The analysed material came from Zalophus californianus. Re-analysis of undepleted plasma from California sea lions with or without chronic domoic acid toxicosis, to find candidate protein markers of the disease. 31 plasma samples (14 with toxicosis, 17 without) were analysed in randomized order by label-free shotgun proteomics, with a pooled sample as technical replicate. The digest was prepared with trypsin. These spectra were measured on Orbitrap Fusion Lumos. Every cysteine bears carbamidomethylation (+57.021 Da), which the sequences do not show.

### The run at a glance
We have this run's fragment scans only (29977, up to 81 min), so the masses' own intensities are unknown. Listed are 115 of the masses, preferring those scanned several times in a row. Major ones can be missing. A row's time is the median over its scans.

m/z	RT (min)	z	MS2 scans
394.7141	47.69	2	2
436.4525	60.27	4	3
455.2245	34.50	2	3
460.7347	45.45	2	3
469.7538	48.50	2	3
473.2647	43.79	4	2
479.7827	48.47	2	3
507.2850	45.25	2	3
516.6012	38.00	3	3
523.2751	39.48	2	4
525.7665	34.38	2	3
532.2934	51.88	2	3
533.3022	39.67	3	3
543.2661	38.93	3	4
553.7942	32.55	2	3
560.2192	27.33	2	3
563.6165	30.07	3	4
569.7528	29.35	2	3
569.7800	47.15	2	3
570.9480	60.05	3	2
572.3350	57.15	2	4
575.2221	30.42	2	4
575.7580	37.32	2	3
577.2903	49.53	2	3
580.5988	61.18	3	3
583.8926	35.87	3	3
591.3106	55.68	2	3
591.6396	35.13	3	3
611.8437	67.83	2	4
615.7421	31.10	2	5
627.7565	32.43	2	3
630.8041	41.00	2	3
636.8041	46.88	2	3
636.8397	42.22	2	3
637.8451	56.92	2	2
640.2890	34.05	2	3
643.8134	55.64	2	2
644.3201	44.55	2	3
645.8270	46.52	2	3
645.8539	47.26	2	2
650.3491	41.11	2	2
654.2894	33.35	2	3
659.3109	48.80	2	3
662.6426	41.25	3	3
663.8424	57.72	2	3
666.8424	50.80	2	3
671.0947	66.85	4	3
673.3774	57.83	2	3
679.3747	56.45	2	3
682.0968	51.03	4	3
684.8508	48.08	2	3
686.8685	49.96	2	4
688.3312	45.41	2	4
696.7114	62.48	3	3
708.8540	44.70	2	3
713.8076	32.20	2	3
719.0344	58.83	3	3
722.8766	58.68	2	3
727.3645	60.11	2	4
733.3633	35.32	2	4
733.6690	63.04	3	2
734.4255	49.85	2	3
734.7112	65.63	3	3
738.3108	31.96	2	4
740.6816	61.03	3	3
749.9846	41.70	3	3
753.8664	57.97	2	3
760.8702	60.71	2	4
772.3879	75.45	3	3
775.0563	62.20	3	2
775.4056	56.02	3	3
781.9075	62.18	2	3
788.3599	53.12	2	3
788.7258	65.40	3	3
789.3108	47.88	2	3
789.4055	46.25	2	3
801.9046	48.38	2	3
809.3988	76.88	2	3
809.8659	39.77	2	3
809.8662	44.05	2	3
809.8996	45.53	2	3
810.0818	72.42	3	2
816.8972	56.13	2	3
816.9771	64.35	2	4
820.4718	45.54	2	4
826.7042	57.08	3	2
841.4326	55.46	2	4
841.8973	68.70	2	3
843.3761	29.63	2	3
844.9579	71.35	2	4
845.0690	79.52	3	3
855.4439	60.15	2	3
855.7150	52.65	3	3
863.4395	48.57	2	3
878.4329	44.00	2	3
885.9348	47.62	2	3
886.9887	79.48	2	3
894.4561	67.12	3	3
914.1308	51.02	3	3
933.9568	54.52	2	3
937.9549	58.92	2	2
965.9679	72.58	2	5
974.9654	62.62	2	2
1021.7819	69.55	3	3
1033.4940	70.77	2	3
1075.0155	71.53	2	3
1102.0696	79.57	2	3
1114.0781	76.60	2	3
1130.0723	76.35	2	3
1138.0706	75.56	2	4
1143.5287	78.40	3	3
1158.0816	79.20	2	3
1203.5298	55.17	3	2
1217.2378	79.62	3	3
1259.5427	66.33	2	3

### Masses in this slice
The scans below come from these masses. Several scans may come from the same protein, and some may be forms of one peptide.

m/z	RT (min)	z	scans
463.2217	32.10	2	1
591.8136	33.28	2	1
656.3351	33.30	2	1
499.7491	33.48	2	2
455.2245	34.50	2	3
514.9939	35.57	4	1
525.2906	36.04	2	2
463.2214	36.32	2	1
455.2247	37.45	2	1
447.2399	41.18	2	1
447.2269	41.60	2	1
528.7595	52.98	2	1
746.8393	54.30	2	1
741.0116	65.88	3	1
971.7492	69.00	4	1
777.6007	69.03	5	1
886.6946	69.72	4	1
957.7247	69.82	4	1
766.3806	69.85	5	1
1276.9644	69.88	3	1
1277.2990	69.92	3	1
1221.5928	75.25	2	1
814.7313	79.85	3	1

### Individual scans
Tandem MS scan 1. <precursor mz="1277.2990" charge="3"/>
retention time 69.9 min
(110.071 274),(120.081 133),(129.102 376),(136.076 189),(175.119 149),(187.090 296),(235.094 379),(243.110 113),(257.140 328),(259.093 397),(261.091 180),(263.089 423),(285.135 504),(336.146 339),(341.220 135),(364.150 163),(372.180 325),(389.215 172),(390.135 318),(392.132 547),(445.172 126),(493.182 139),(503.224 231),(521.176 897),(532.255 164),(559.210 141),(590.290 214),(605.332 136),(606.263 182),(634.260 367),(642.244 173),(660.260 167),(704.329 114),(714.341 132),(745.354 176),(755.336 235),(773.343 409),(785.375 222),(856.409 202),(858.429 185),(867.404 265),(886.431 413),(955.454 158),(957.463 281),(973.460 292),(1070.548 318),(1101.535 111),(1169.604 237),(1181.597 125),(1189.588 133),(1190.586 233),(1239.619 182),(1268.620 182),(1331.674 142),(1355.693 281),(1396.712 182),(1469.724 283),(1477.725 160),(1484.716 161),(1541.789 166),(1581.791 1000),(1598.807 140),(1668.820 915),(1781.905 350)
Best candidate: MMEEIIKYEALVGSHESNIRFLQEIYNSNNQK picked at isotope +2
P(correct): 35%
Next best: MMEEIIKYEALVGSHESN(+0.98)IRFLQEIYNSNNQK picked at isotope +1 [35%]; MMEEIIKYEALVGSHESNIRFLQ(+0.98)EIYNSNNQK picked at isotope +1 [15%]
Deamidation and a 13C precursor both add about 1 Da.
From: Fibrinogen gamma chain (FGG, A0A6J2DFB1)
Fragment matches for the first candidate:
| m/z | ion |
|---|---|
| 521.176 | b4 |
| 392.132 | b3 |
| 263.089 | b2 |
| 235.094 | a2 |
| 129.102 | y1-H2O |
| 634.260 | b5 |
| 372.180 | int(EEI) |
| 390.135 | int(MEE) |
| 110.071 | immonium H |
| 867.404 | y7 |
| 590.290 | y5 |
| 136.076 | immonium Y |
| 1239.619 | b21 2+ |
| 606.263 | a5 |
| 389.215 | y3 |
| 364.150 | int(YEA) |
| 493.182 | a4 |
| 341.220 | int(ALVG) |
| 1189.588 | y20 2+ |
| 120.081 | immonium F |
| 704.329 | y6 |

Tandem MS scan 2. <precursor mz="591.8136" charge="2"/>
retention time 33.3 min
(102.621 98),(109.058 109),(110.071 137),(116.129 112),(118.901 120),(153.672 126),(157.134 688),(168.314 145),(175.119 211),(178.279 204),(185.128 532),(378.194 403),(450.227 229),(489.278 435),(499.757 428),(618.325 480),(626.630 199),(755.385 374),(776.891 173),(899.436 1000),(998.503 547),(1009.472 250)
Best candidate: ALVGSHESNIR
P(correct): 99%
Next best: none close
From: Fibrinogen gamma chain (FGG, A0A6J2DFB1)
Fragment matches:
| m/z | ion |
|---|---|
| 899.436 | y8 |
| 157.134 | a2 |
| 998.503 | y9 |
| 185.128 | b2 |
| 618.325 | y5 |
| 489.278 | y4 |
| 499.757 | y9 2+ |
| 378.194 | y6 2+ |
| 755.385 | y6 |
| 450.227 | y8 2+ |
| 175.119 | y1 |
| 110.071 | immonium H |

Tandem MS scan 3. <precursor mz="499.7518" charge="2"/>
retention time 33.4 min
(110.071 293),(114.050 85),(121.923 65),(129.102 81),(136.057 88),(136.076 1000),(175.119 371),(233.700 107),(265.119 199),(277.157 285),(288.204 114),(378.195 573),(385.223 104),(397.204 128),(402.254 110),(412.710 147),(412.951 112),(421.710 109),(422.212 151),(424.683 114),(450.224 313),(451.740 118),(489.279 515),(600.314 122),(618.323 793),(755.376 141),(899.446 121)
Compared with scan 2, the neutral mass is about 184.12 Da lighter. Shared peaks include that scan's y1, y4, y5, y6, y6 2+, y8 and y8 2+.
Best candidate: VGSHESNIR
P(correct): 90%
Next best: none close
From: Fibrinogen gamma chain (FGG, A0A6J2DFB1)
Fragment matches:
| m/z | ion |
|---|---|
| 618.323 | y5 |
| 378.195 | y6 2+ |
| 489.279 | y4 |
| 175.119 | y1 |
| 450.224 | y8 2+ |
| 110.071 | immonium H |
| 412.710 | y7-H2O 2+ |
| 755.376 | y6 |
| 600.314 | y5-H2O |
| 899.446 | y8 |
| 288.204 | y2 |
| 421.710 | y7 2+ |
| 385.223 | y3-NH3 |
| 129.102 | a2 |

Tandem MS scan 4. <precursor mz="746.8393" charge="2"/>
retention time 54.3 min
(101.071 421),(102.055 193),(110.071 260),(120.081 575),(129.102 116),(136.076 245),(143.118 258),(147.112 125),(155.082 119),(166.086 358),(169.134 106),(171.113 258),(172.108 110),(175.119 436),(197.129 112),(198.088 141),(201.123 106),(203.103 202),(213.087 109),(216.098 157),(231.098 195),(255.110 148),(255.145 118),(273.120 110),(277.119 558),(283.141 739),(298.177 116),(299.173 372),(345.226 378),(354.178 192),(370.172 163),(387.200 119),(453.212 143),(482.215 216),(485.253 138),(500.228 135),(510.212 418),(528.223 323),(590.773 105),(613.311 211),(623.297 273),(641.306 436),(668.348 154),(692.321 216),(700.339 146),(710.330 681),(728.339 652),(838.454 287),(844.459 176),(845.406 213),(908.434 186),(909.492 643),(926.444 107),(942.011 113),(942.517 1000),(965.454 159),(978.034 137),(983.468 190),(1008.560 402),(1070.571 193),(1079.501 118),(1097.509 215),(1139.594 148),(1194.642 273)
Best candidate: EGFGHLSPTGNTEF
P(correct): 99%
Next best: none close
From: Fibrinogen gamma chain (FGG, A0A6J2DFB1)
Fragment matches:
| m/z | ion |
|---|---|
| 710.330 | b7-H2O |
| 728.339 | b7 |
| 120.081 | immonium F |
| 277.119 | y2-H2O |
| 641.306 | b6 |
| 510.212 | y4 |
| 166.086 | y1 |
| 528.223 | b5 |
| 623.297 | b6-H2O |
| 110.071 | immonium H |
| 1097.509 | b11 |
| 613.311 | a6 |
| 102.055 | a1 |
| 983.468 | b10 |
| 908.434 | b9-H2O |
| 370.172 | int(PTGN) |
| 965.454 | y9 |
| 255.110 | int(TGN-H2O) |
| 700.339 | a7 |
| 500.228 | a5 |
| 1079.501 | b11-H2O |
| 298.177 | int(LSP) |
| 273.120 | int(TGN) |
| 926.444 | b9 |
| 590.773 | b12-H2O 2+ |

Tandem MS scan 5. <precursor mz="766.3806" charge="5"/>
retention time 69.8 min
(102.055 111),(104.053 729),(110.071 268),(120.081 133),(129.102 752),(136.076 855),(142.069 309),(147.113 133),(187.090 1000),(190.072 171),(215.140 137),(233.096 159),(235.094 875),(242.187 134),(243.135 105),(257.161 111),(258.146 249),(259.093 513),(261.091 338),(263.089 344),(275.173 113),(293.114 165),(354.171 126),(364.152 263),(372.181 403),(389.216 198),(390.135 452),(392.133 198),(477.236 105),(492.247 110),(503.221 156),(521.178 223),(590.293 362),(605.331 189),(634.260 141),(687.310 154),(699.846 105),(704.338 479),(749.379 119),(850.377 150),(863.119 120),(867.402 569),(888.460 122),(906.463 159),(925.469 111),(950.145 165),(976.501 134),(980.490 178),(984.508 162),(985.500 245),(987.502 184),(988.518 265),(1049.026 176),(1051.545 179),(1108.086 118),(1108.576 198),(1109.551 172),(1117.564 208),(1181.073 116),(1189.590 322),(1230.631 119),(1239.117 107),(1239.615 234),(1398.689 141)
Best candidate: MMEEIIKYEALVGSHESNIRFLQEIYNSNNQK
P(correct): 99%
Next best: none close
From: Fibrinogen gamma chain (FGG, A0A6J2DFB1)
Fragment matches:
| m/z | ion |
|---|---|
| 235.094 | a2 |
| 136.076 | immonium Y |
| 129.102 | y1-H2O |
| 104.053 | immonium M |
| 867.402 | y7 |
| 259.093 | int(EE) |
| 704.338 | y6 |
| 390.135 | int(MEE) |
| 372.181 | int(EEI) |
| 590.293 | y5 |
| 263.089 | b2 |
| 261.091 | int(ME) |
| 1189.590 | y20 2+ |
| 110.071 | immonium H |
| 364.152 | int(YEA) |
| 258.146 | y2-NH3 |
| 1239.615 | b21 2+ |
| 521.178 | b4 |
| 1117.564 | y18 2+ |
| 392.133 | b3 |
| 389.216 | y3 |
| 980.490 | y8 |
| 1049.026 | y17 2+ |
| 293.114 | int(YE) |
| 950.145 | b24 3+ |
| 984.508 | y16 2+ |
| 233.096 | int(ME-CO) |
| 503.221 | int(MEEI) |
| 687.310 | y6-NH3 |
| 850.377 | y7-NH3 |
| 634.260 | b5 |
| 215.140 | int(EI-CO) |
| 242.187 | int(IK) |
| 120.081 | immonium F |
| 147.113 | y1 |
| 354.171 | int(EEI-H2O) |
| 749.379 | y12 2+ |
| 1230.631 | b21-H2O 2+ |
| 1181.073 | y20-NH3 2+ |
| 275.173 | y2 |
| 257.161 | y2-H2O |
| 102.055 | immonium E |
| 492.247 | int(KYEA) |
| 1239.117 | y21 2+ |
| 243.135 | int(EI) |
| 477.236 | int(YEAL) |

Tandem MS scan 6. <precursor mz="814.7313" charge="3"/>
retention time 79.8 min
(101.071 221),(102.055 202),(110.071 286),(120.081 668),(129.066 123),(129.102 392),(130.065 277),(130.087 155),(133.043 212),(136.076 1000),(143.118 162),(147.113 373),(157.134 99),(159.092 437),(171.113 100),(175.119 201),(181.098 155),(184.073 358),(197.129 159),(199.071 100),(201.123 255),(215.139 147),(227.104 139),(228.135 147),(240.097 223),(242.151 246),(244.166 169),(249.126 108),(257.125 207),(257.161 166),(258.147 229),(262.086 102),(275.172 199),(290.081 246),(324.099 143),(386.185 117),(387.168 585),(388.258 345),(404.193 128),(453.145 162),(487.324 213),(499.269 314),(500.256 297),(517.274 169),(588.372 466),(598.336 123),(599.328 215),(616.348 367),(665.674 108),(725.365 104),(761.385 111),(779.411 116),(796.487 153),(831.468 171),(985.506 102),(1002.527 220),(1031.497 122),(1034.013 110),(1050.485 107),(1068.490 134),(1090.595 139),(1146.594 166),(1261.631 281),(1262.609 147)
Best candidate: QQFLVYCEIDGSGNGWTVLQK
P(correct): 99%
Next best: none close
From: Fibrinogen gamma chain (FGG, A0A6J2DFB1)
Fragment matches:
| m/z | ion |
|---|---|
| 136.076 | immonium Y |
| 120.081 | immonium F |
| 387.168 | b3-NH3 |
| 588.372 | y5 |
| 159.092 | immonium W |
| 129.102 | y1-H2O |
| 147.113 | y1 |
| 616.348 | b5 |
| 388.258 | y3 |
| 499.269 | b4-H2O |
| 500.256 | b4-NH3 |
| 1261.631 | y12 |
| 201.123 | int(TV) |
| 242.151 | int(LQ) |
| 290.081 | int(CE) |
| 258.147 | y2-NH3 |
| 240.097 | b2-NH3 |
| 101.071 | a1 |
| 487.324 | y4 |
| 133.043 | immonium C(cam) |
| 257.125 | b2 |
| 102.055 | immonium E |
| 275.172 | y2 |
| 831.468 | y7 |
| 244.166 | y4 2+ |
| 517.274 | b4 |
| 257.161 | y2-H2O |
| 1146.594 | y11 |
| 453.145 | int(YCE) |
| 130.087 | y1-NH3 |
| 324.099 | int(YC) |
| 1068.490 | b8 |
| 404.193 | b3 |
| 598.336 | b5-H2O |
| 386.185 | b3-H2O |
| 779.411 | b6 |
| 262.086 | int(CE-CO) |
| 985.506 | y9-NH3 |

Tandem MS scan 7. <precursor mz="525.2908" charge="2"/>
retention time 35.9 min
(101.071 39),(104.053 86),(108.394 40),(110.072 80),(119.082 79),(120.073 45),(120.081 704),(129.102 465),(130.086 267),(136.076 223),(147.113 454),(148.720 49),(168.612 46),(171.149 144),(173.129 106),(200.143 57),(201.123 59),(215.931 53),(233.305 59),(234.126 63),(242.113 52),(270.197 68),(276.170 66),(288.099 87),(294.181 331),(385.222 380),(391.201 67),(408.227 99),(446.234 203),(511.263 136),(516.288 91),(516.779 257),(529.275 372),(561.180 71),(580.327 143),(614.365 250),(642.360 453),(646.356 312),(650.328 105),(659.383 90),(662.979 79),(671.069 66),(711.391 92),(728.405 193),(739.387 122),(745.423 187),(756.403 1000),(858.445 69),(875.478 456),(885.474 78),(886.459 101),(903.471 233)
Best candidate: RLDGSLNFK
P(correct): 99%
Next best: none close
From: Fibrinogen gamma chain (FGG, A0A6J2DFB1)
Fragment matches:
| m/z | ion |
|---|---|
| 756.403 | b7 |
| 120.081 | immonium F |
| 129.102 | y1-H2O |
| 875.478 | y8-H2O |
| 147.113 | y1 |
| 642.360 | b6 |
| 385.222 | b3 |
| 529.275 | b5 |
| 294.181 | y2 |
| 130.086 | y1-NH3 |
| 516.779 | precursor-NH3 2+ |
| 614.365 | a6 |
| 903.471 | b8 |
| 728.405 | a7 |
| 511.263 | b5-H2O |
| 739.387 | b7-NH3 |
| 173.129 | int(SL-CO) |
| 408.227 | y3 |
| 516.288 | precursor-H2O 2+ |
| 885.474 | b8-H2O |
| 270.197 | b2 |
| 391.201 | y3-NH3 |
| 276.170 | y2-H2O |
| 201.123 | int(SL) |

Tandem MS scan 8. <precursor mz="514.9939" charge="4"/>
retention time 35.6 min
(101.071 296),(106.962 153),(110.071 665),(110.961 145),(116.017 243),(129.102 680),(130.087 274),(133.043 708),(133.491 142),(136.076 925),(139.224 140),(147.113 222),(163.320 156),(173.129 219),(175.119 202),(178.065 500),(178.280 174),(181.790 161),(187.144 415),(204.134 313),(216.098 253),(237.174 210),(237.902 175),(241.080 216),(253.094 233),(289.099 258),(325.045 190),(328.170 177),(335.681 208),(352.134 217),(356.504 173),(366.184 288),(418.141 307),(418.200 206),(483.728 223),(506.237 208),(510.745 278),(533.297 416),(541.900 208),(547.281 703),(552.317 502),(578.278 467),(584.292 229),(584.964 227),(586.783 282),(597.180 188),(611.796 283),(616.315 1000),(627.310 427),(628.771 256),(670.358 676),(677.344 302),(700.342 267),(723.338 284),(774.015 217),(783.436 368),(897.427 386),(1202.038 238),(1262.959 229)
Best candidate: CQEPCRDTVQIHDITGK
P(correct): 90%
Next best: none close
From: Fibrinogen gamma chain (FGG, A0A6J2DFB1)
Fragment matches:
| m/z | ion |
|---|---|
| 133.043 | a1 |
| 547.281 | y14 3+ |
| 129.102 | y1-H2O |
| 670.358 | y6 |
| 110.071 | immonium H |
| 533.297 | y5 |
| 783.436 | y7 |
| 204.134 | y2 |
| 418.141 | b3 |
| 101.071 | immonium Q |
| 510.745 | precursor-NH3 4+ |
| 130.087 | y1-NH3 |
| 289.099 | b2 |
| 628.771 | b10-H2O 2+ |
| 147.113 | y1 |
| 335.681 | y6 2+ |

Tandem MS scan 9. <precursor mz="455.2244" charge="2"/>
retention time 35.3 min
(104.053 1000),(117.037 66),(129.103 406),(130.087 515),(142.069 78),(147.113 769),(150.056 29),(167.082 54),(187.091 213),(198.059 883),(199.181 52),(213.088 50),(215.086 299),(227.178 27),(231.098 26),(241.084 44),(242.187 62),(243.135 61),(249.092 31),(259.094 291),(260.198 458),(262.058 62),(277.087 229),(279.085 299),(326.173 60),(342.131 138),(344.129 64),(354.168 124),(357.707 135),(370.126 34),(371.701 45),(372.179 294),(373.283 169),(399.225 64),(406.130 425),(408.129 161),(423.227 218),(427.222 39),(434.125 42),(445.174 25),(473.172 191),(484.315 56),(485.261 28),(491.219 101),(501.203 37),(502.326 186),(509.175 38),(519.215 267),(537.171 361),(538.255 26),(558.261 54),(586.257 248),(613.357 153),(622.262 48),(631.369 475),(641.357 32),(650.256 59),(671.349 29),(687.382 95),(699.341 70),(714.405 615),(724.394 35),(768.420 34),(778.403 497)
Best candidate: MM(+15.99)EEIIK
P(correct): 95%
Next best: none close
From: Fibrinogen gamma chain (FGG, A0A6J2DFB1)
Fragment matches:
| m/z | ion |
|---|---|
| 104.053 | immonium M |
| 147.113 | y1 |
| 714.405 | y6-CH4SO |
| 130.087 | y1-NH3 |
| 778.403 | y6 |
| 631.369 | y5 |
| 260.198 | y2 |
| 406.130 | int(M(+15.99)EE) |
| 129.103 | y1-H2O |
| 537.171 | b4 |
| 215.086 | b2-CH4SO |
| 279.085 | b2 |
| 372.179 | int(EEI) |
| 259.094 | int(EE) |
| 519.215 | int(M(+15.99)EEI) |
| 586.257 | b5-CH4SO |
| 277.087 | int(M(+15.99)E) |
| 423.227 | precursor-CH4SO 2+ |
| 473.172 | b4-CH4SO |
| 502.326 | y4 |
| 373.283 | y3 |
| 408.129 | b3 |
| 613.357 | y5-H2O |
| 354.168 | int(EEI-H2O) |
| 699.341 | b6-CH4SO |
| 344.129 | b3-CH4SO |
| 242.187 | y2-H2O |
| 243.135 | int(EI) |
| 650.256 | b5 |
| 484.315 | y4-H2O |
| 199.181 | int(II-CO) |
| 622.262 | a5 |
| 241.084 | int(EE-H2O) |
| 509.175 | a4 |
| 249.092 | int(M(+15.99)E-CO) |
| 485.261 | int(EEII) |
| 227.178 | int(II) |
| 231.098 | int(EE-CO) |

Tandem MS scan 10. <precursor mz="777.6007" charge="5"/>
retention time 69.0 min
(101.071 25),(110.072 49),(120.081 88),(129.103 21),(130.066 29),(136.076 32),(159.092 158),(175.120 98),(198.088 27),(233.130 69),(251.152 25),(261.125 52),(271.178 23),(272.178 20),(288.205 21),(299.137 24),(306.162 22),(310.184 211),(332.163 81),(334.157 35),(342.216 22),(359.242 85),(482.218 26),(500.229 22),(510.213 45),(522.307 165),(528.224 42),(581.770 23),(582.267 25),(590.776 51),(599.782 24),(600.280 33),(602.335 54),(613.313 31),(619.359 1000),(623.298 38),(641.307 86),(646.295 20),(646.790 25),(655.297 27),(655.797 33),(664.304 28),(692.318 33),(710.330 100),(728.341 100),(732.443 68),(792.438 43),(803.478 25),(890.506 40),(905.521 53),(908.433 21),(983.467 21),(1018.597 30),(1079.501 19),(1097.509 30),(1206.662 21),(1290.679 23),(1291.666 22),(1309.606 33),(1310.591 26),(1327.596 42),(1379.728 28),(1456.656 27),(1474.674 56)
Against scan 4, this peptide measures about 2391.30 Da heavier. Shared peaks include scan 4's b5, b6, b7, b10 and b11.
Best candidate: EGFGHLSPTGNTEFWLGNEKIHLISTQSAIPYALR
P(correct): 99%
Next best: none close
From: Fibrinogen gamma chain (FGG, A0A6J2DFB1)
Fragment matches:
| m/z | ion |
|---|---|
| 619.359 | y5 |
| 310.184 | y5 2+ |
| 522.307 | y4 |
| 159.092 | immonium W |
| 710.330 | b7-H2O |
| 728.341 | b7 |
| 175.120 | y1 |
| 120.081 | immonium F |
| 641.307 | b6 |
| 359.242 | y3 |
| 332.163 | int(PYA) |
| 233.130 | int(PY-CO) |
| 732.443 | y6 |
| 1474.674 | b14 |
| 602.335 | y5-NH3 |
| 261.125 | int(PY) |
| 590.776 | b12-H2O 2+ |
| 110.072 | immonium H |
| 510.213 | b5-H2O |
| 1327.596 | b13 |
| 528.224 | b5 |
| 623.298 | b6-H2O |
| 334.157 | int(FW) |
| 600.280 | b12 2+ isotope |
| 655.797 | b13-NH3 2+ |
| 136.076 | immonium Y |
| 613.313 | a6 |
| 1097.509 | b11 |
| 664.304 | b13 2+ |
| 1456.656 | b14-H2O |
| 655.297 | b13-H2O 2+ |
| 101.071 | immonium Q |
| 803.478 | y7 |
| 251.152 | int(HL) |
| 599.782 | b12 2+ |
| 271.178 | y2-NH3 |
| 306.162 | int(FW-CO) |
| 500.229 | a5 |
| 342.216 | y3-NH3 |
| 288.205 | y2 |
| 983.467 | b10 |
| 908.433 | b9-H2O |
| 1206.662 | y11 |
| 1079.501 | b11-H2O |

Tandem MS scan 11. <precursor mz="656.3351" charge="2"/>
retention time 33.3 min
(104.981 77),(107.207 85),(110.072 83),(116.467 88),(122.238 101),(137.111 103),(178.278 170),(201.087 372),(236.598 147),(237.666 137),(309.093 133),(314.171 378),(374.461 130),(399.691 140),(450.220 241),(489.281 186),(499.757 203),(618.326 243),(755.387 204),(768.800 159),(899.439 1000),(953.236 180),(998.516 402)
Against scan 2, the neutral mass is about 129.04 Da heavier. Shared peaks include that scan's y4, y5, y6, y8, y8 2+, y9 and y9 2+. Shifted by that mass: scan 2's b2 to 314.171 (b3 here).
Best candidate: EALVGSHESNIR
P(correct): 99%
Next best: none close
From: Fibrinogen gamma chain (FGG, A0A6J2DFB1)
Fragment matches:
| m/z | ion |
|---|---|
| 899.439 | y8 |
| 998.516 | y9 |
| 314.171 | b3 |
| 201.087 | b2 |
| 618.326 | y5 |
| 450.220 | y8 2+ |
| 755.387 | y6 |
| 499.757 | y9 2+ |
| 489.281 | y4 |
| 110.072 | immonium H |

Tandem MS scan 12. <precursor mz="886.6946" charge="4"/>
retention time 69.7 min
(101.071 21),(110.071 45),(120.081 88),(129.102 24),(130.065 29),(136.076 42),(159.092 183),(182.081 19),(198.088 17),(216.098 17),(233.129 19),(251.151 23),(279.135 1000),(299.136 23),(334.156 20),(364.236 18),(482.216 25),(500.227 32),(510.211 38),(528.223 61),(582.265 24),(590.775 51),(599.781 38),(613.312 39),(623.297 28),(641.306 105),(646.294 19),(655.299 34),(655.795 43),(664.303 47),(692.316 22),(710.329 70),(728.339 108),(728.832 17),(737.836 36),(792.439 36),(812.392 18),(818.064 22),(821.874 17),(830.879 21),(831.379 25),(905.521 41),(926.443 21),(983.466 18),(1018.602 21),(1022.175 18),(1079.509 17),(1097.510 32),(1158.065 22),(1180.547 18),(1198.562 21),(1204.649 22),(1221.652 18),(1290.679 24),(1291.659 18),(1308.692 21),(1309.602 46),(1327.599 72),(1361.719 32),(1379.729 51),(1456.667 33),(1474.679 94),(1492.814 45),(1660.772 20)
Compared with scan 10, the neutral mass is about 340.22 Da lighter. Shared peaks include scan 10's b6, b7, b10, b11, b12 2+, b13, b13 2+ and b14. Moved by the same mass: that scan's y5 to 279.135 (y2 here).
Best candidate: EGFGHLSPTGNTEFWLGNEKIHLISTQSAIPY
P(correct): 90%
Next best: none close
From: Fibrinogen gamma chain (FGG, A0A6J2DFB1)
Fragment matches:
| m/z | ion |
|---|---|
| 279.135 | y2 |
| 159.092 | immonium W |
| 728.339 | b7 |
| 641.306 | b6 |
| 1474.679 | b14 |
| 120.081 | immonium F |
| 1327.599 | b13 |
| 710.329 | b7-H2O |
| 528.223 | b5 |
| 590.775 | b12-H2O 2+ |
| 664.303 | b13 2+ |
| 1309.602 | b13-H2O |
| 110.071 | immonium H |
| 655.795 | b13-NH3 2+ |
| 136.076 | immonium Y |
| 613.312 | a6 |
| 599.781 | b12 2+ |
| 510.211 | b5-H2O |
| 737.836 | b14 2+ |
| 655.299 | b13-H2O 2+ |
| 1456.667 | b14-H2O |
| 500.227 | a5 |
| 1097.510 | b11 |
| 623.297 | b6-H2O |
| 831.379 | b15 2+ isotope |
| 251.151 | int(HL) |
| 818.064 | b22 3+ |
| 1158.065 | b21 2+ |
| 101.071 | immonium Q |
| 1198.562 | b12 |
| 926.443 | b9 |
| 830.879 | b15 2+ |
| 334.156 | int(FW) |
| 182.081 | y1 |
| 1180.547 | b12-H2O |
| 364.236 | int(IHL) |
| 983.466 | b10 |
| 198.088 | int(NT-H2O) |
| 821.874 | b15-H2O 2+ |
| 1079.509 | b11-H2O |
| 728.832 | b14-H2O 2+ |
| 216.098 | int(NT) |

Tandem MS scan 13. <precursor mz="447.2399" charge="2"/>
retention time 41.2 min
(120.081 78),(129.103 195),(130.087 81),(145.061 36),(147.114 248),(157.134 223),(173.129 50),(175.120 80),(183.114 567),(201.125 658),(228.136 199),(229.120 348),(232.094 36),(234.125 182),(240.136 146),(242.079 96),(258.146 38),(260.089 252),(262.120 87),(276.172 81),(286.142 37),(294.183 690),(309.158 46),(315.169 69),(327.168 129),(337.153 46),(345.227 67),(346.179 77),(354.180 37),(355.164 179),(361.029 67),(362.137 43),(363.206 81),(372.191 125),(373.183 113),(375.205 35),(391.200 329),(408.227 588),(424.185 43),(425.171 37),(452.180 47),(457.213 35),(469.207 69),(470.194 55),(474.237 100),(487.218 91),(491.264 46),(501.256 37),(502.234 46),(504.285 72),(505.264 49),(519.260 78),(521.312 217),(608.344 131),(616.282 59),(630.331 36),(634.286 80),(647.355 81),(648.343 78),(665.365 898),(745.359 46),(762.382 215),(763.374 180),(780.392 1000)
Relative to scan 7, the neutral mass is about 156.10 Da lighter. The peaks in common include scan 7's y1, y2 and y3. Shifted by that mass: scan 7's b3 to 229.120 (b2 here).
Best candidate: LDGSLNFK
P(correct): 99%
Next best: none close
From: Fibrinogen gamma chain (FGG, A0A6J2DFB1)
Fragment matches:
| m/z | ion |
|---|---|
| 780.392 | y7 |
| 665.365 | y6 |
| 294.183 | y2 |
| 201.125 | a2 |
| 408.227 | y3 |
| 229.120 | b2 |
| 391.200 | y3-NH3 |
| 260.089 | int(DGS) |
| 147.114 | y1 |
| 521.312 | y4 |
| 762.382 | y7-H2O |
| 228.136 | int(LN) |
| 129.103 | y1-H2O |
| 234.125 | int(NF-CO) |
| 763.374 | y7-NH3 |
| 355.164 | b4-H2O |
| 608.344 | y5 |
| 372.191 | int(GSLN) |
| 242.079 | int(DGS-H2O) |
| 262.120 | int(NF) |
| 276.172 | y2-H2O |
| 647.355 | y6-H2O |
| 130.087 | y1-NH3 |
| 120.081 | immonium F |
| 648.343 | y6-NH3 |
| 504.285 | y4-NH3 |
| 315.169 | int(SLN) |
| 258.146 | a3 |
| 286.142 | b3 |
| 145.061 | int(GS) |
| 375.205 | int(LNF) |

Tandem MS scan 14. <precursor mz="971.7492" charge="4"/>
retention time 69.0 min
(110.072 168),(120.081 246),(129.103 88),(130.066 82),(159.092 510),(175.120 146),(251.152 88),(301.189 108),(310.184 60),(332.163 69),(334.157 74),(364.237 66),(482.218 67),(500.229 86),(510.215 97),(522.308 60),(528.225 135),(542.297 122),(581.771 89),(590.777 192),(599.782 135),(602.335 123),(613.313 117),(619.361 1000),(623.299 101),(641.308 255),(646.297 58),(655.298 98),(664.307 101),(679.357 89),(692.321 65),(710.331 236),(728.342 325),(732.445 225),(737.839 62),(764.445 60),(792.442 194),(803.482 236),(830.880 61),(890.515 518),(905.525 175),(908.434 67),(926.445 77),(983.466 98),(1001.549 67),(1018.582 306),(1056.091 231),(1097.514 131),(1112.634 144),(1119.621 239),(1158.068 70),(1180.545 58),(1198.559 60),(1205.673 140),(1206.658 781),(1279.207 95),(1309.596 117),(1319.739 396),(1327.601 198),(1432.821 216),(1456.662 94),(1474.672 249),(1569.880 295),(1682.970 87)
Same neutral mass as scan 10, at another charge and at about the same time. The peaks in common include scan 10's b14, y1, y4, y5, y5 2+, y6, y7 and y11.
Best candidate: EGFGHLSPTGNTEFWLGNEKIHLISTQSAIPYALR
P(correct): 99%
Next best: none close
From: Fibrinogen gamma chain (FGG, A0A6J2DFB1)
Fragment matches:
| m/z | ion |
|---|---|
| 619.361 | y5 |
| 1206.658 | y11 |
| 890.515 | y8 |
| 159.092 | immonium W |
| 1319.739 | y12 |
| 728.342 | b7 |
| 1018.582 | y9 |
| 1569.880 | y14 |
| 641.308 | b6 |
| 1474.672 | b14 |
| 120.081 | immonium F |
| 1119.621 | y10 |
| 803.482 | y7 |
| 710.331 | b7-H2O |
| 1056.091 | y19 2+ |
| 732.445 | y6 |
| 1432.821 | y13 |
| 1327.601 | b13 |
| 590.777 | b12-H2O 2+ |
| 110.072 | immonium H |
| 175.120 | y1 |
| 1112.634 | y20 2+ |
| 1205.673 | y21 2+ |
| 528.225 | b5 |
| 599.782 | b12 2+ |
| 1097.514 | b11 |
| 602.335 | y5-NH3 |
| 613.313 | a6 |
| 1309.596 | b13-H2O |
| 664.307 | b13 2+ |
| 623.299 | b6-H2O |
| 655.298 | b13-H2O 2+ |
| 983.466 | b10 |
| 510.215 | b5-H2O |
| 1279.207 | y22 2+ |
| 1456.662 | b14-H2O |
| 251.152 | int(HL) |
| 1682.970 | y15 |
| 500.229 | a5 |
| 926.445 | b9 |
| 334.157 | int(FW) |
| 1158.068 | b21 2+ |
| 332.163 | int(PYA) |
| 908.434 | b9-H2O |
| 1001.549 | y9-NH3 |
| 364.237 | int(IHL) |
| 737.839 | b14 2+ |
| 830.880 | b15 2+ |
| 310.184 | y5 2+ |
| 522.308 | y4 |
| 1198.559 | b12 |
| 1180.545 | b12-H2O |

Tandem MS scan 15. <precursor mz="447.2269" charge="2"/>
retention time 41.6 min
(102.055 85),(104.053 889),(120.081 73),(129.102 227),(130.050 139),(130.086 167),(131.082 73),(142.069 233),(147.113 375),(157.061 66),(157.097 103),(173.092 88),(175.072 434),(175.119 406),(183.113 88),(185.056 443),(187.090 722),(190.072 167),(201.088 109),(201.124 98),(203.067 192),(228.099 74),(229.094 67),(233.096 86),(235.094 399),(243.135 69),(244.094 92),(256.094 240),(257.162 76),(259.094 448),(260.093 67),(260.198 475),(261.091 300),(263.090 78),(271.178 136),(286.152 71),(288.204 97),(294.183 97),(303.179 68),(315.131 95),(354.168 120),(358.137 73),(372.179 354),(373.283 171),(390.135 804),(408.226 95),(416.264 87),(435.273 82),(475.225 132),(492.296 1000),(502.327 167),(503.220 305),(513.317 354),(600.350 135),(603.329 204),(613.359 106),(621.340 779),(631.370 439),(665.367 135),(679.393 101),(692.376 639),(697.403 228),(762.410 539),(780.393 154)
Compared with scan 9, the neutral mass is about 16.00 Da lighter. The peaks in common include that scan's y1, y2, y3, y4 and y5. Moved by the same mass: scan 9's b2 to 263.090, y6 to 762.410.
Best candidate: MMEEIIK
P(correct): 99%
Next best: none close
From: Fibrinogen gamma chain (FGG, A0A6J2DFB1)
Fragment matches:
| m/z | ion |
|---|---|
| 104.053 | immonium M |
| 390.135 | int(MEE) |
| 762.410 | y6 |
| 260.198 | y2 |
| 631.370 | y5 |
| 235.094 | a2 |
| 147.113 | y1 |
| 372.179 | int(EEI) |
| 503.220 | int(MEEI) |
| 129.102 | y1-H2O |
| 373.283 | y3 |
| 502.327 | y4 |
| 130.086 | y1-NH3 |
| 354.168 | int(EEI-H2O) |
| 613.359 | y5-H2O |
| 102.055 | immonium E |
| 263.090 | b2 |
Likely co-fragmented peptide: DSAEGFLR (2+), giving y1 175.119, b2 203.067, y2 288.204, y3 435.273, y4 492.296, y5 621.340, y6 692.376

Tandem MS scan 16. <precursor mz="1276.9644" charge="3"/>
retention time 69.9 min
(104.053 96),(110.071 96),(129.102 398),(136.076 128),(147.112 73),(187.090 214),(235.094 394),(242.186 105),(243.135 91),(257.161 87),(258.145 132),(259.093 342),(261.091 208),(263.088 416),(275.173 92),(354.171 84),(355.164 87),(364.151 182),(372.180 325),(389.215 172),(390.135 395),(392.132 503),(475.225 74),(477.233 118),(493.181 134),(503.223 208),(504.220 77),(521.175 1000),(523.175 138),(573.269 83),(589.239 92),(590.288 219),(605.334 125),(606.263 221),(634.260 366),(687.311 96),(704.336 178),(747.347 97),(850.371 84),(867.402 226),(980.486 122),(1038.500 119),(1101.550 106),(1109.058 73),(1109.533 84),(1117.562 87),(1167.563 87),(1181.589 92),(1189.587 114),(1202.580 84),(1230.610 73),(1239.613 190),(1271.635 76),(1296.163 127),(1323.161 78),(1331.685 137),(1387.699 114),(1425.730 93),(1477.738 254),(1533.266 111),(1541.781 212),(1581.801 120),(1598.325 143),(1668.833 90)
Best candidate: MMEEIIKYEALVGSHESNIRFLQEIYNSNNQK picked at isotope +1
P(correct): 35%
Next best: MMEEIIKYEALVGSHESN(+0.98)IRFLQEIYNSNNQK [25%]; MMEEIIKYEALVGSHESNIRFLQ(+0.98)EIYNSNNQK [10%]
From: Fibrinogen gamma chain (FGG, A0A6J2DFB1), if the peptide is right
Fragment matches for the first candidate:
| m/z | ion |
|---|---|
| 521.175 | b4 |
| 392.132 | b3 |
| 263.088 | b2 |
| 129.102 | y1-H2O |
| 390.135 | int(MEE) |
| 235.094 | a2 |
| 634.260 | b5 |
| 259.093 | int(EE) |
| 372.180 | int(EEI) |
| 867.402 | y7 |
| 606.263 | a5 |
| 590.288 | y5 |
| 503.223 | int(MEEI) |
| 261.091 | int(ME) |
| 1239.613 | b21 2+ |
| 364.151 | int(YEA) |
| 704.336 | y6 |
| 389.215 | y3 |
| 493.181 | a4 |
| 258.145 | y2-NH3 |
| 136.076 | immonium Y |
| 1296.163 | b22 2+ |
| 980.486 | y8 |
| 1038.500 | b8 |
| 477.233 | int(YEAL) |
| 1189.587 | y20 2+ |
| 242.186 | int(IK) |
| 747.347 | b6 |
| 687.311 | y6-NH3 |
| 110.071 | immonium H |
| 104.053 | immonium M |
| 275.173 | y2 |
| 243.135 | int(EI) |
| 257.161 | y2-H2O |
| 1167.563 | b9 |
| 1117.562 | y18 2+ |
| 850.371 | y7-NH3 |
| 1109.533 | y9 |
| 354.171 | int(EEI-H2O) |
| 573.269 | y5-NH3 |
| 1230.610 | b21-H2O 2+ |
| 147.112 | y1 |
| 1109.058 | y18-NH3 2+ |

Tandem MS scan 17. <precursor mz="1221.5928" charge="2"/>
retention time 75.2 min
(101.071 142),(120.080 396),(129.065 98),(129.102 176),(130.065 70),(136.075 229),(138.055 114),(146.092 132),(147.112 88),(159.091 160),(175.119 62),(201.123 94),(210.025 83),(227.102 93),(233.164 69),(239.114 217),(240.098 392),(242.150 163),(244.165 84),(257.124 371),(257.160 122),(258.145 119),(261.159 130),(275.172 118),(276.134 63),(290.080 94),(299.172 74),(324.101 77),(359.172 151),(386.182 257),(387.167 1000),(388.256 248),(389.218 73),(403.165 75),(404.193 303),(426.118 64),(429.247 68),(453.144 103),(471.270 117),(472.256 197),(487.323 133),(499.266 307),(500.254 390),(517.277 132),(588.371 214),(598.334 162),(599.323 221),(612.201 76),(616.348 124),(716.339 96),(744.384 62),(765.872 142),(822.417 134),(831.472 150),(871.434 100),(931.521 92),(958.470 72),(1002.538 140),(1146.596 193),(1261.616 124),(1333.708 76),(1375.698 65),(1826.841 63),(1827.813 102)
The same neutral mass as scan 6, in a different charge state, but 5 min earlier. The peaks in common include scan 6's y1, y2, y3, y4, y5, y7, y11 and y12.
Best candidate: QQFLVYCEIDGSGNGWTVLQK
P(correct): 99%
Next best: none close
From: Fibrinogen gamma chain (FGG, A0A6J2DFB1)
Fragment matches:
| m/z | ion |
|---|---|
| 387.167 | b3-NH3 |
| 120.080 | immonium F |
| 240.098 | b2-NH3 |
| 500.254 | b4-NH3 |
| 257.124 | b2 |
| 499.266 | b4-H2O |
| 404.193 | b3 |
| 386.182 | b3-H2O |
| 388.256 | y3 |
| 136.075 | immonium Y |
| 599.323 | b5-NH3 |
| 239.114 | b2-H2O |
| 588.371 | y5 |
| 1146.596 | y11 |
| 129.102 | y1-H2O |
| 242.150 | int(LQ) |
| 598.334 | b5-H2O |
| 159.091 | immonium W |
| 831.472 | y7 |
| 101.071 | a1 |
| 1002.538 | y9 |
| 487.323 | y4 |
| 517.277 | b4 |
| 261.159 | int(FL) |
| 1261.616 | y12 |
| 616.348 | b5 |
| 257.160 | y2-H2O |
| 258.145 | y2-NH3 |
| 275.172 | y2 |
| 453.144 | int(YCE) |
| 290.080 | int(CE) |
| 201.123 | int(TV) |
| 147.112 | y1 |
| 324.101 | int(YC) |
| 403.165 | int(CEI) |
| 389.218 | int(QFL) |
| 233.164 | int(FL-CO) |
| 276.134 | int(QF) |
| 1826.841 | y16 |

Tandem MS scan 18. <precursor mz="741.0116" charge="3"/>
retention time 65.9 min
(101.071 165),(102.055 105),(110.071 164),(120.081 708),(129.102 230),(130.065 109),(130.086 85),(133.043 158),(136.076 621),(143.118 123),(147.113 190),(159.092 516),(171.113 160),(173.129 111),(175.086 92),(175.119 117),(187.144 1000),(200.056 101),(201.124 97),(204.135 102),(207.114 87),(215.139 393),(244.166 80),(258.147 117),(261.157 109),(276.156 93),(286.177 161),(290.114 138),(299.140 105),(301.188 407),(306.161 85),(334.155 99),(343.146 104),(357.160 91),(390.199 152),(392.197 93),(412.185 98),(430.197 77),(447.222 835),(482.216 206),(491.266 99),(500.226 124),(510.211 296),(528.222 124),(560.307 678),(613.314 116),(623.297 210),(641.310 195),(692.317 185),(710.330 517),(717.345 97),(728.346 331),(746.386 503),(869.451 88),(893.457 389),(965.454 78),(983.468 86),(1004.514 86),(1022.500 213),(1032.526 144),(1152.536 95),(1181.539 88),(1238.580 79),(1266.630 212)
Relative to scan 4, this peptide measures about 728.35 Da heavier. Recurring here: that scan's b5, b6, b7 and b10. Moved by the same mass: that scan's y4 to 1238.580 (y10 here).
Best candidate: EGFGHLSPTGN(+0.98)TEFWLGNEK
P(correct): 95%
Next best: none close
From: Fibrinogen gamma chain (FGG, A0A6J2DFB1)
Fragment matches:
| m/z | ion |
|---|---|
| 447.222 | y4 |
| 120.081 | immonium F |
| 560.307 | y5 |
| 710.330 | b7-H2O |
| 159.092 | immonium W |
| 746.386 | y6 |
| 893.457 | y7 |
| 728.346 | b7 |
| 510.211 | b5-H2O |
| 129.102 | y1-H2O |
| 1022.500 | y8 |
| 623.297 | b6-H2O |
| 641.310 | b6 |
| 147.113 | y1 |
| 110.071 | immonium H |
| 171.113 | int(LG) |
| 390.199 | y3 |
| 500.226 | a5 |
| 528.222 | b5 |
| 143.118 | int(LG-CO) |
| 258.147 | y2-H2O |
| 613.314 | a6 |
| 173.129 | int(LS-CO) |
| 102.055 | a1 |
| 334.155 | int(FW) |
| 201.124 | int(LS) |
| 276.156 | y2 |
| 1181.539 | b12-H2O |
| 983.468 | b10 |
| 306.161 | int(FW-CO) |
| 130.086 | y1-NH3 |
| 1238.580 | y10 |
| 965.454 | b10-H2O |
| 430.197 | y4-NH3 |

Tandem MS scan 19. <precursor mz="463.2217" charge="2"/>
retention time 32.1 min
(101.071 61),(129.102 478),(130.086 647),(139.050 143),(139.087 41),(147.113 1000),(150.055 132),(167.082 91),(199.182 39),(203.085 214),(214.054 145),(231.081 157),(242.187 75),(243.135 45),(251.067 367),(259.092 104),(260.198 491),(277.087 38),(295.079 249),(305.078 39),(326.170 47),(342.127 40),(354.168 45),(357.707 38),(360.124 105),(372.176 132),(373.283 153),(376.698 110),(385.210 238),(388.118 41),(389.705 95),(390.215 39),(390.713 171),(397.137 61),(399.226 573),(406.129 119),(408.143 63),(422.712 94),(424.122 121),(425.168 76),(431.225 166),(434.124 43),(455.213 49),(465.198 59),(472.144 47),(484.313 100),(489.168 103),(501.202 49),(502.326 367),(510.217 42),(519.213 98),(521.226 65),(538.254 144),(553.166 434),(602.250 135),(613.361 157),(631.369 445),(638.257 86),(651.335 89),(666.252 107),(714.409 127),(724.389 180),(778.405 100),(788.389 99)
Relative to scan 9, the neutral mass is about 15.99 Da heavier. The peaks in common include that scan's y1, y2, y3, y4, y5 and y6. Shifted by that mass: scan 9's b2 to 295.079, b3 to 424.122, b4 to 553.166, b5 to 666.252.
Best candidate: M(+15.99)M(+15.99)EEIIK
P(correct): 99%
Next best: none close
From: Fibrinogen gamma chain (FGG, A0A6J2DFB1)
Fragment matches:
| m/z | ion |
|---|---|
| 147.113 | y1 |
| 130.086 | y1-NH3 |
| 260.198 | y2 |
| 129.102 | y1-H2O |
| 631.369 | y5 |
| 553.166 | b4 |
| 502.326 | y4 |
| 295.079 | b2 |
| 431.225 | precursor-CH4SO 2+ |
| 231.081 | b2-CH4SO |
| 613.361 | y5-H2O |
| 373.283 | y3 |
| 602.250 | b5-CH4SO |
| 372.176 | int(EEI) |
| 714.409 | y6-CH4SO |
| 424.122 | b3 |
| 406.129 | int(M(+15.99)EE) |
| 666.252 | b5 |
| 360.124 | b3-CH4SO |
| 259.092 | int(EE) |
| 489.168 | b4-CH4SO |
| 484.313 | y4-H2O |
| 778.405 | y6 |
| 519.213 | int(M(+15.99)EEI) |
| 389.705 | y6 2+ |
| 638.257 | a5 |
| 242.187 | y2-H2O |
| 354.168 | int(EEI-H2O) |
| 243.135 | int(EI) |
| 388.118 | int(M(+15.99)EE-H2O) |
| 357.707 | y6-CH4SO 2+ |
| 277.087 | int(M(+15.99)E) |

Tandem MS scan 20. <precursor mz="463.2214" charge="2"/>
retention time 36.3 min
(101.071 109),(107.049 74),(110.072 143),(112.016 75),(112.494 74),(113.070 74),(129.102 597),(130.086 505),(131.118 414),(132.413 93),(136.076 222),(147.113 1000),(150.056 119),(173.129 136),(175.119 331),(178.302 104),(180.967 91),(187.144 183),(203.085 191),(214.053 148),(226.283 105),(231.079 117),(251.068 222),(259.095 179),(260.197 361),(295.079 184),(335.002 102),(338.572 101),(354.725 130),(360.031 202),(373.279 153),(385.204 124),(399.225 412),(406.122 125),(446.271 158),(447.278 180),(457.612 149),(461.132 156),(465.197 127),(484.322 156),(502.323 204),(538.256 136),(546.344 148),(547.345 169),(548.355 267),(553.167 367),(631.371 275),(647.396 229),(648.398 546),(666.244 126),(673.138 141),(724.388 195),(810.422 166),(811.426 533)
The same precursor as scan 19, but 4 min later. Shared peaks include scan 19's b2, b4, b5, y1, y2, y3, y4 and y5.
Best candidate: M(+15.99)M(+15.99)EEIIK
P(correct): 99%
Next best: none close
From: Fibrinogen gamma chain (FGG, A0A6J2DFB1)
Fragment matches:
| m/z | ion |
|---|---|
| 147.113 | y1 |
| 129.102 | y1-H2O |
| 130.086 | y1-NH3 |
| 553.167 | b4 |
| 260.197 | y2 |
| 631.371 | y5 |
| 502.323 | y4 |
| 295.079 | b2 |
| 484.322 | y4-H2O |
| 373.279 | y3 |
| 666.244 | b5 |
| 231.079 | b2-CH4SO |

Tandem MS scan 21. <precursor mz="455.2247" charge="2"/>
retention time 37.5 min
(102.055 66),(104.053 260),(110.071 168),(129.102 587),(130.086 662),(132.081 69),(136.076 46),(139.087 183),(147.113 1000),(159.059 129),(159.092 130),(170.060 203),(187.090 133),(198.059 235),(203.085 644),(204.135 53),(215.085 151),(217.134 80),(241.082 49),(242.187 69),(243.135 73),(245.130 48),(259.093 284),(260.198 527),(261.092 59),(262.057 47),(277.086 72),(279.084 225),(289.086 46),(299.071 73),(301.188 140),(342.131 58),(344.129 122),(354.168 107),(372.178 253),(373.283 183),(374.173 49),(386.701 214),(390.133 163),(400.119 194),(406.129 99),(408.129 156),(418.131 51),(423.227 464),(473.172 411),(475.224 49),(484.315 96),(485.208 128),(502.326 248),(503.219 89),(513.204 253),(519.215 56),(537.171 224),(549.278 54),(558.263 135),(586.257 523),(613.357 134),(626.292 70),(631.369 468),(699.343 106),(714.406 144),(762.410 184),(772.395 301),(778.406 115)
The same precursor as scan 9, but 2 min later. A modification may sit on another residue here, which would move the fragments between the two sites. Recurring here: scan 9's b2, b3, b4, y1, y2, y3, y4 and y5.
Best candidate: M(+15.99)MEEIIK
P(correct): 65%
Next best: MM(+15.99)EEIIK [30%]
The site of the modification is ambiguous.
From: Fibrinogen gamma chain (FGG, A0A6J2DFB1)
Fragment matches for the first candidate:
| m/z | ion |
|---|---|
| 147.113 | y1 |
| 130.086 | y1-NH3 |
| 129.102 | y1-H2O |
| 260.198 | y2 |
| 586.257 | b5-CH4SO |
| 631.369 | y5 |
| 423.227 | precursor-CH4SO 2+ |
| 473.172 | b4-CH4SO |
| 104.053 | immonium M |
| 372.178 | int(EEI) |
| 502.326 | y4 |
| 279.084 | b2 |
| 537.171 | b4 |
| 762.410 | y6 |
| 373.283 | y3 |
| 390.133 | int(MEE) |
| 408.129 | b3 |
| 215.085 | b2-CH4SO |
| 613.357 | y5-H2O |
| 344.129 | b3-CH4SO |
| 354.168 | int(EEI-H2O) |
| 699.343 | b6-CH4SO |
| 484.315 | y4-H2O |
| 503.219 | int(MEEI) |
| 242.187 | y2-H2O |
| 102.055 | immonium E |

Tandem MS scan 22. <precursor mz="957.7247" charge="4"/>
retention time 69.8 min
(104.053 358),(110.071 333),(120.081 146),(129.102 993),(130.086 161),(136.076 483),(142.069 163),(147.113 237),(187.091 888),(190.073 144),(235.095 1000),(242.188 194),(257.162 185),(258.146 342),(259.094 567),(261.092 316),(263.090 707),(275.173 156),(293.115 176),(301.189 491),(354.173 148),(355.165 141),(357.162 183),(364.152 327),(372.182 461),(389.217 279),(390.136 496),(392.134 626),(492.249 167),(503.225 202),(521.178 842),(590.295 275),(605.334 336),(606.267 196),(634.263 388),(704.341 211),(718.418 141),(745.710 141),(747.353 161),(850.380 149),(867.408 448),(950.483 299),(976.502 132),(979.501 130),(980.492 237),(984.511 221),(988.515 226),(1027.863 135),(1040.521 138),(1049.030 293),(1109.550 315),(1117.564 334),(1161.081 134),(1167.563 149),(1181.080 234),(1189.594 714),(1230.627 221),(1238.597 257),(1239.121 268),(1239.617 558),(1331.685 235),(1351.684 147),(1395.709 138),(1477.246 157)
Same neutral mass as scan 5, in a different charge state and at about the same time. Shared peaks include that scan's y6, y7, y8, y16 2+, y17 2+, y18 2+, y20 2+ and y21 2+.
Best candidate: MMEEIIKYEALVGSHESNIRFLQEIYNSNNQK
P(correct): 99%
Next best: none close
From: Fibrinogen gamma chain (FGG, A0A6J2DFB1)
Fragment matches:
| m/z | ion |
|---|---|
| 235.095 | a2 |
| 129.102 | y1-H2O |
| 521.178 | b4 |
| 1189.594 | y20 2+ |
| 263.090 | b2 |
| 392.134 | b3 |
| 259.094 | int(EE) |
| 1239.617 | b21 2+ |
| 390.136 | int(MEE) |
| 136.076 | immonium Y |
| 372.182 | int(EEI) |
| 867.408 | y7 |
| 634.263 | b5 |
| 104.053 | immonium M |
| 258.146 | y2-NH3 |
| 1117.564 | y18 2+ |
| 110.071 | immonium H |
| 364.152 | int(YEA) |
| 261.092 | int(ME) |
| 1109.550 | y9 |
| 1049.030 | y17 2+ |
| 389.217 | y3 |
| 590.295 | y5 |
| 1239.121 | y21 2+ |
| 1238.597 | b10 |
| 980.492 | y8 |
| 147.113 | y1 |
| 1181.080 | y20-NH3 2+ |
| 1230.627 | b21-H2O 2+ |
| 984.511 | y16 2+ |
| 704.341 | y6 |
| 503.225 | int(MEEI) |
| 606.267 | a5 |
| 242.188 | int(IK) |
| 257.162 | y2-H2O |
| 293.115 | int(YE) |
| 492.249 | int(KYEA) |
| 130.086 | y1-NH3 |
| 747.353 | b6 |
| 1477.246 | y25 2+ |
| 275.173 | y2 |
| 850.380 | y7-NH3 |
| 1167.563 | b9 |
| 354.173 | int(EEI-H2O) |
| 1351.684 | b11 |
| 120.081 | immonium F |
| 1395.709 | y24 2+ |
| 1040.521 | y17-NH3 2+ |
| 1027.863 | y26 3+ |
| 1161.081 | y19 2+ |

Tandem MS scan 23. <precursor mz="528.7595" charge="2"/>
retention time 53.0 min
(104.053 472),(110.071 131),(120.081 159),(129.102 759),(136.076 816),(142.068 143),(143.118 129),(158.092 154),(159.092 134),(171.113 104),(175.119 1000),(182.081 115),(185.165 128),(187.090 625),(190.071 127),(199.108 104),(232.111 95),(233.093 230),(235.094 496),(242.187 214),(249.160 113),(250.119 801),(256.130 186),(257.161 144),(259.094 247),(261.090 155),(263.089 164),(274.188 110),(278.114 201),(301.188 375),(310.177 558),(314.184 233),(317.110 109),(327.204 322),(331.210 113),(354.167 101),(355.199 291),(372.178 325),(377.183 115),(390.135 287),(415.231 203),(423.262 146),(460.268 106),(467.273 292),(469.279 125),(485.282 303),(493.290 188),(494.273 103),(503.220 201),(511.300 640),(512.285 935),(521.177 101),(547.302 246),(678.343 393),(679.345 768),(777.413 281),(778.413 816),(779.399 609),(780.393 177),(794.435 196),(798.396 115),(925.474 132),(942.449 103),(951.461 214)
Relative to scan 15, the neutral mass is about 163.07 Da heavier. Shared peaks include that scan's b2. Moved by the same mass: scan 15's y1 to 310.177 (y2 here), y2 to 423.262 (y3 here), y5 to 794.435 (y6 here), y6 to 925.474 (y7 here).
Best candidate: MMEEIIKY
P(correct): 85%
Next best: none close
From: Fibrinogen gamma chain (FGG, A0A6J2DFB1)
Fragment matches:
| m/z | ion |
|---|---|
| 136.076 | immonium Y |
| 310.177 | y2 |
| 235.094 | a2 |
| 104.053 | immonium M |
| 777.413 | y6-NH3 |
| 794.435 | y6 |
| 263.089 | b2 |
| 423.262 | y3 |
| 925.474 | y7 |
| 182.081 | y1 |
| 521.177 | b4 |

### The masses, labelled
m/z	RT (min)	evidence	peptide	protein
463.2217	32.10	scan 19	M(+15.99)M(+15.99)EEIIK	FGG
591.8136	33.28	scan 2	ALVGSHESNIR	FGG
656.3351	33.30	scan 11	EALVGSHESNIR	FGG
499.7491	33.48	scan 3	VGSHESNIR	FGG
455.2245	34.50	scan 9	MM(+15.99)EEIIK	FGG
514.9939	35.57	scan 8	CQEPCRDTVQIHDITGK	FGG
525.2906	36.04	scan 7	RLDGSLNFK	FGG
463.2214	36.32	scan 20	M(+15.99)M(+15.99)EEIIK	FGG
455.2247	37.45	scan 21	M(+15.99)MEEIIK (site uncertain)	FGG
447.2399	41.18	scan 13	LDGSLNFK	FGG
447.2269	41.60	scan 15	MMEEIIK	FGG
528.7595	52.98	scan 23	MMEEIIKY	FGG
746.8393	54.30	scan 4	EGFGHLSPTGNTEF	FGG
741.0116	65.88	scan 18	EGFGHLSPTGN(+0.98)TEFWLGNEK	FGG
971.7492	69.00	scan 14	EGFGHLSPTGNTEFWLGNEKIHLISTQSAIPYALR	FGG
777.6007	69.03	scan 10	EGFGHLSPTGNTEFWLGNEKIHLISTQSAIPYALR	FGG
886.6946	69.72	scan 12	EGFGHLSPTGNTEFWLGNEKIHLISTQSAIPY	FGG
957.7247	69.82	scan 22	MMEEIIKYEALVGSHESNIRFLQEIYNSNNQK	FGG
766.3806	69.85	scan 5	MMEEIIKYEALVGSHESNIRFLQEIYNSNNQK	FGG
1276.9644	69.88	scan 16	MMEEIIKYEALVGSHESNIRFLQEIYNSNNQK picked at isotope +1 (only a guess)	FGG, if the peptide is right
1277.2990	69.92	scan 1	MMEEIIKYEALVGSHESNIRFLQEIYNSNNQK picked at isotope +2 (uncertain)	FGG
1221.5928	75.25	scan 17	QQFLVYCEIDGSGNGWTVLQK	FGG
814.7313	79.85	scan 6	QQFLVYCEIDGSGNGWTVLQK	FGG

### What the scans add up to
- Scans 1, 2, 3, 4, 5, 6, 7, 8, 9, 10, 11, 12, 13, 14, 15, 17, 18, 19, 20, 21, 22 and 23: 14 peptides of Fibrinogen gamma chain (FGG, A0A6J2DFB1). These scans cover residues 115-146, 161-177, 202-231 and 239-273 of its 445 residues. Scan 16 may belong here too.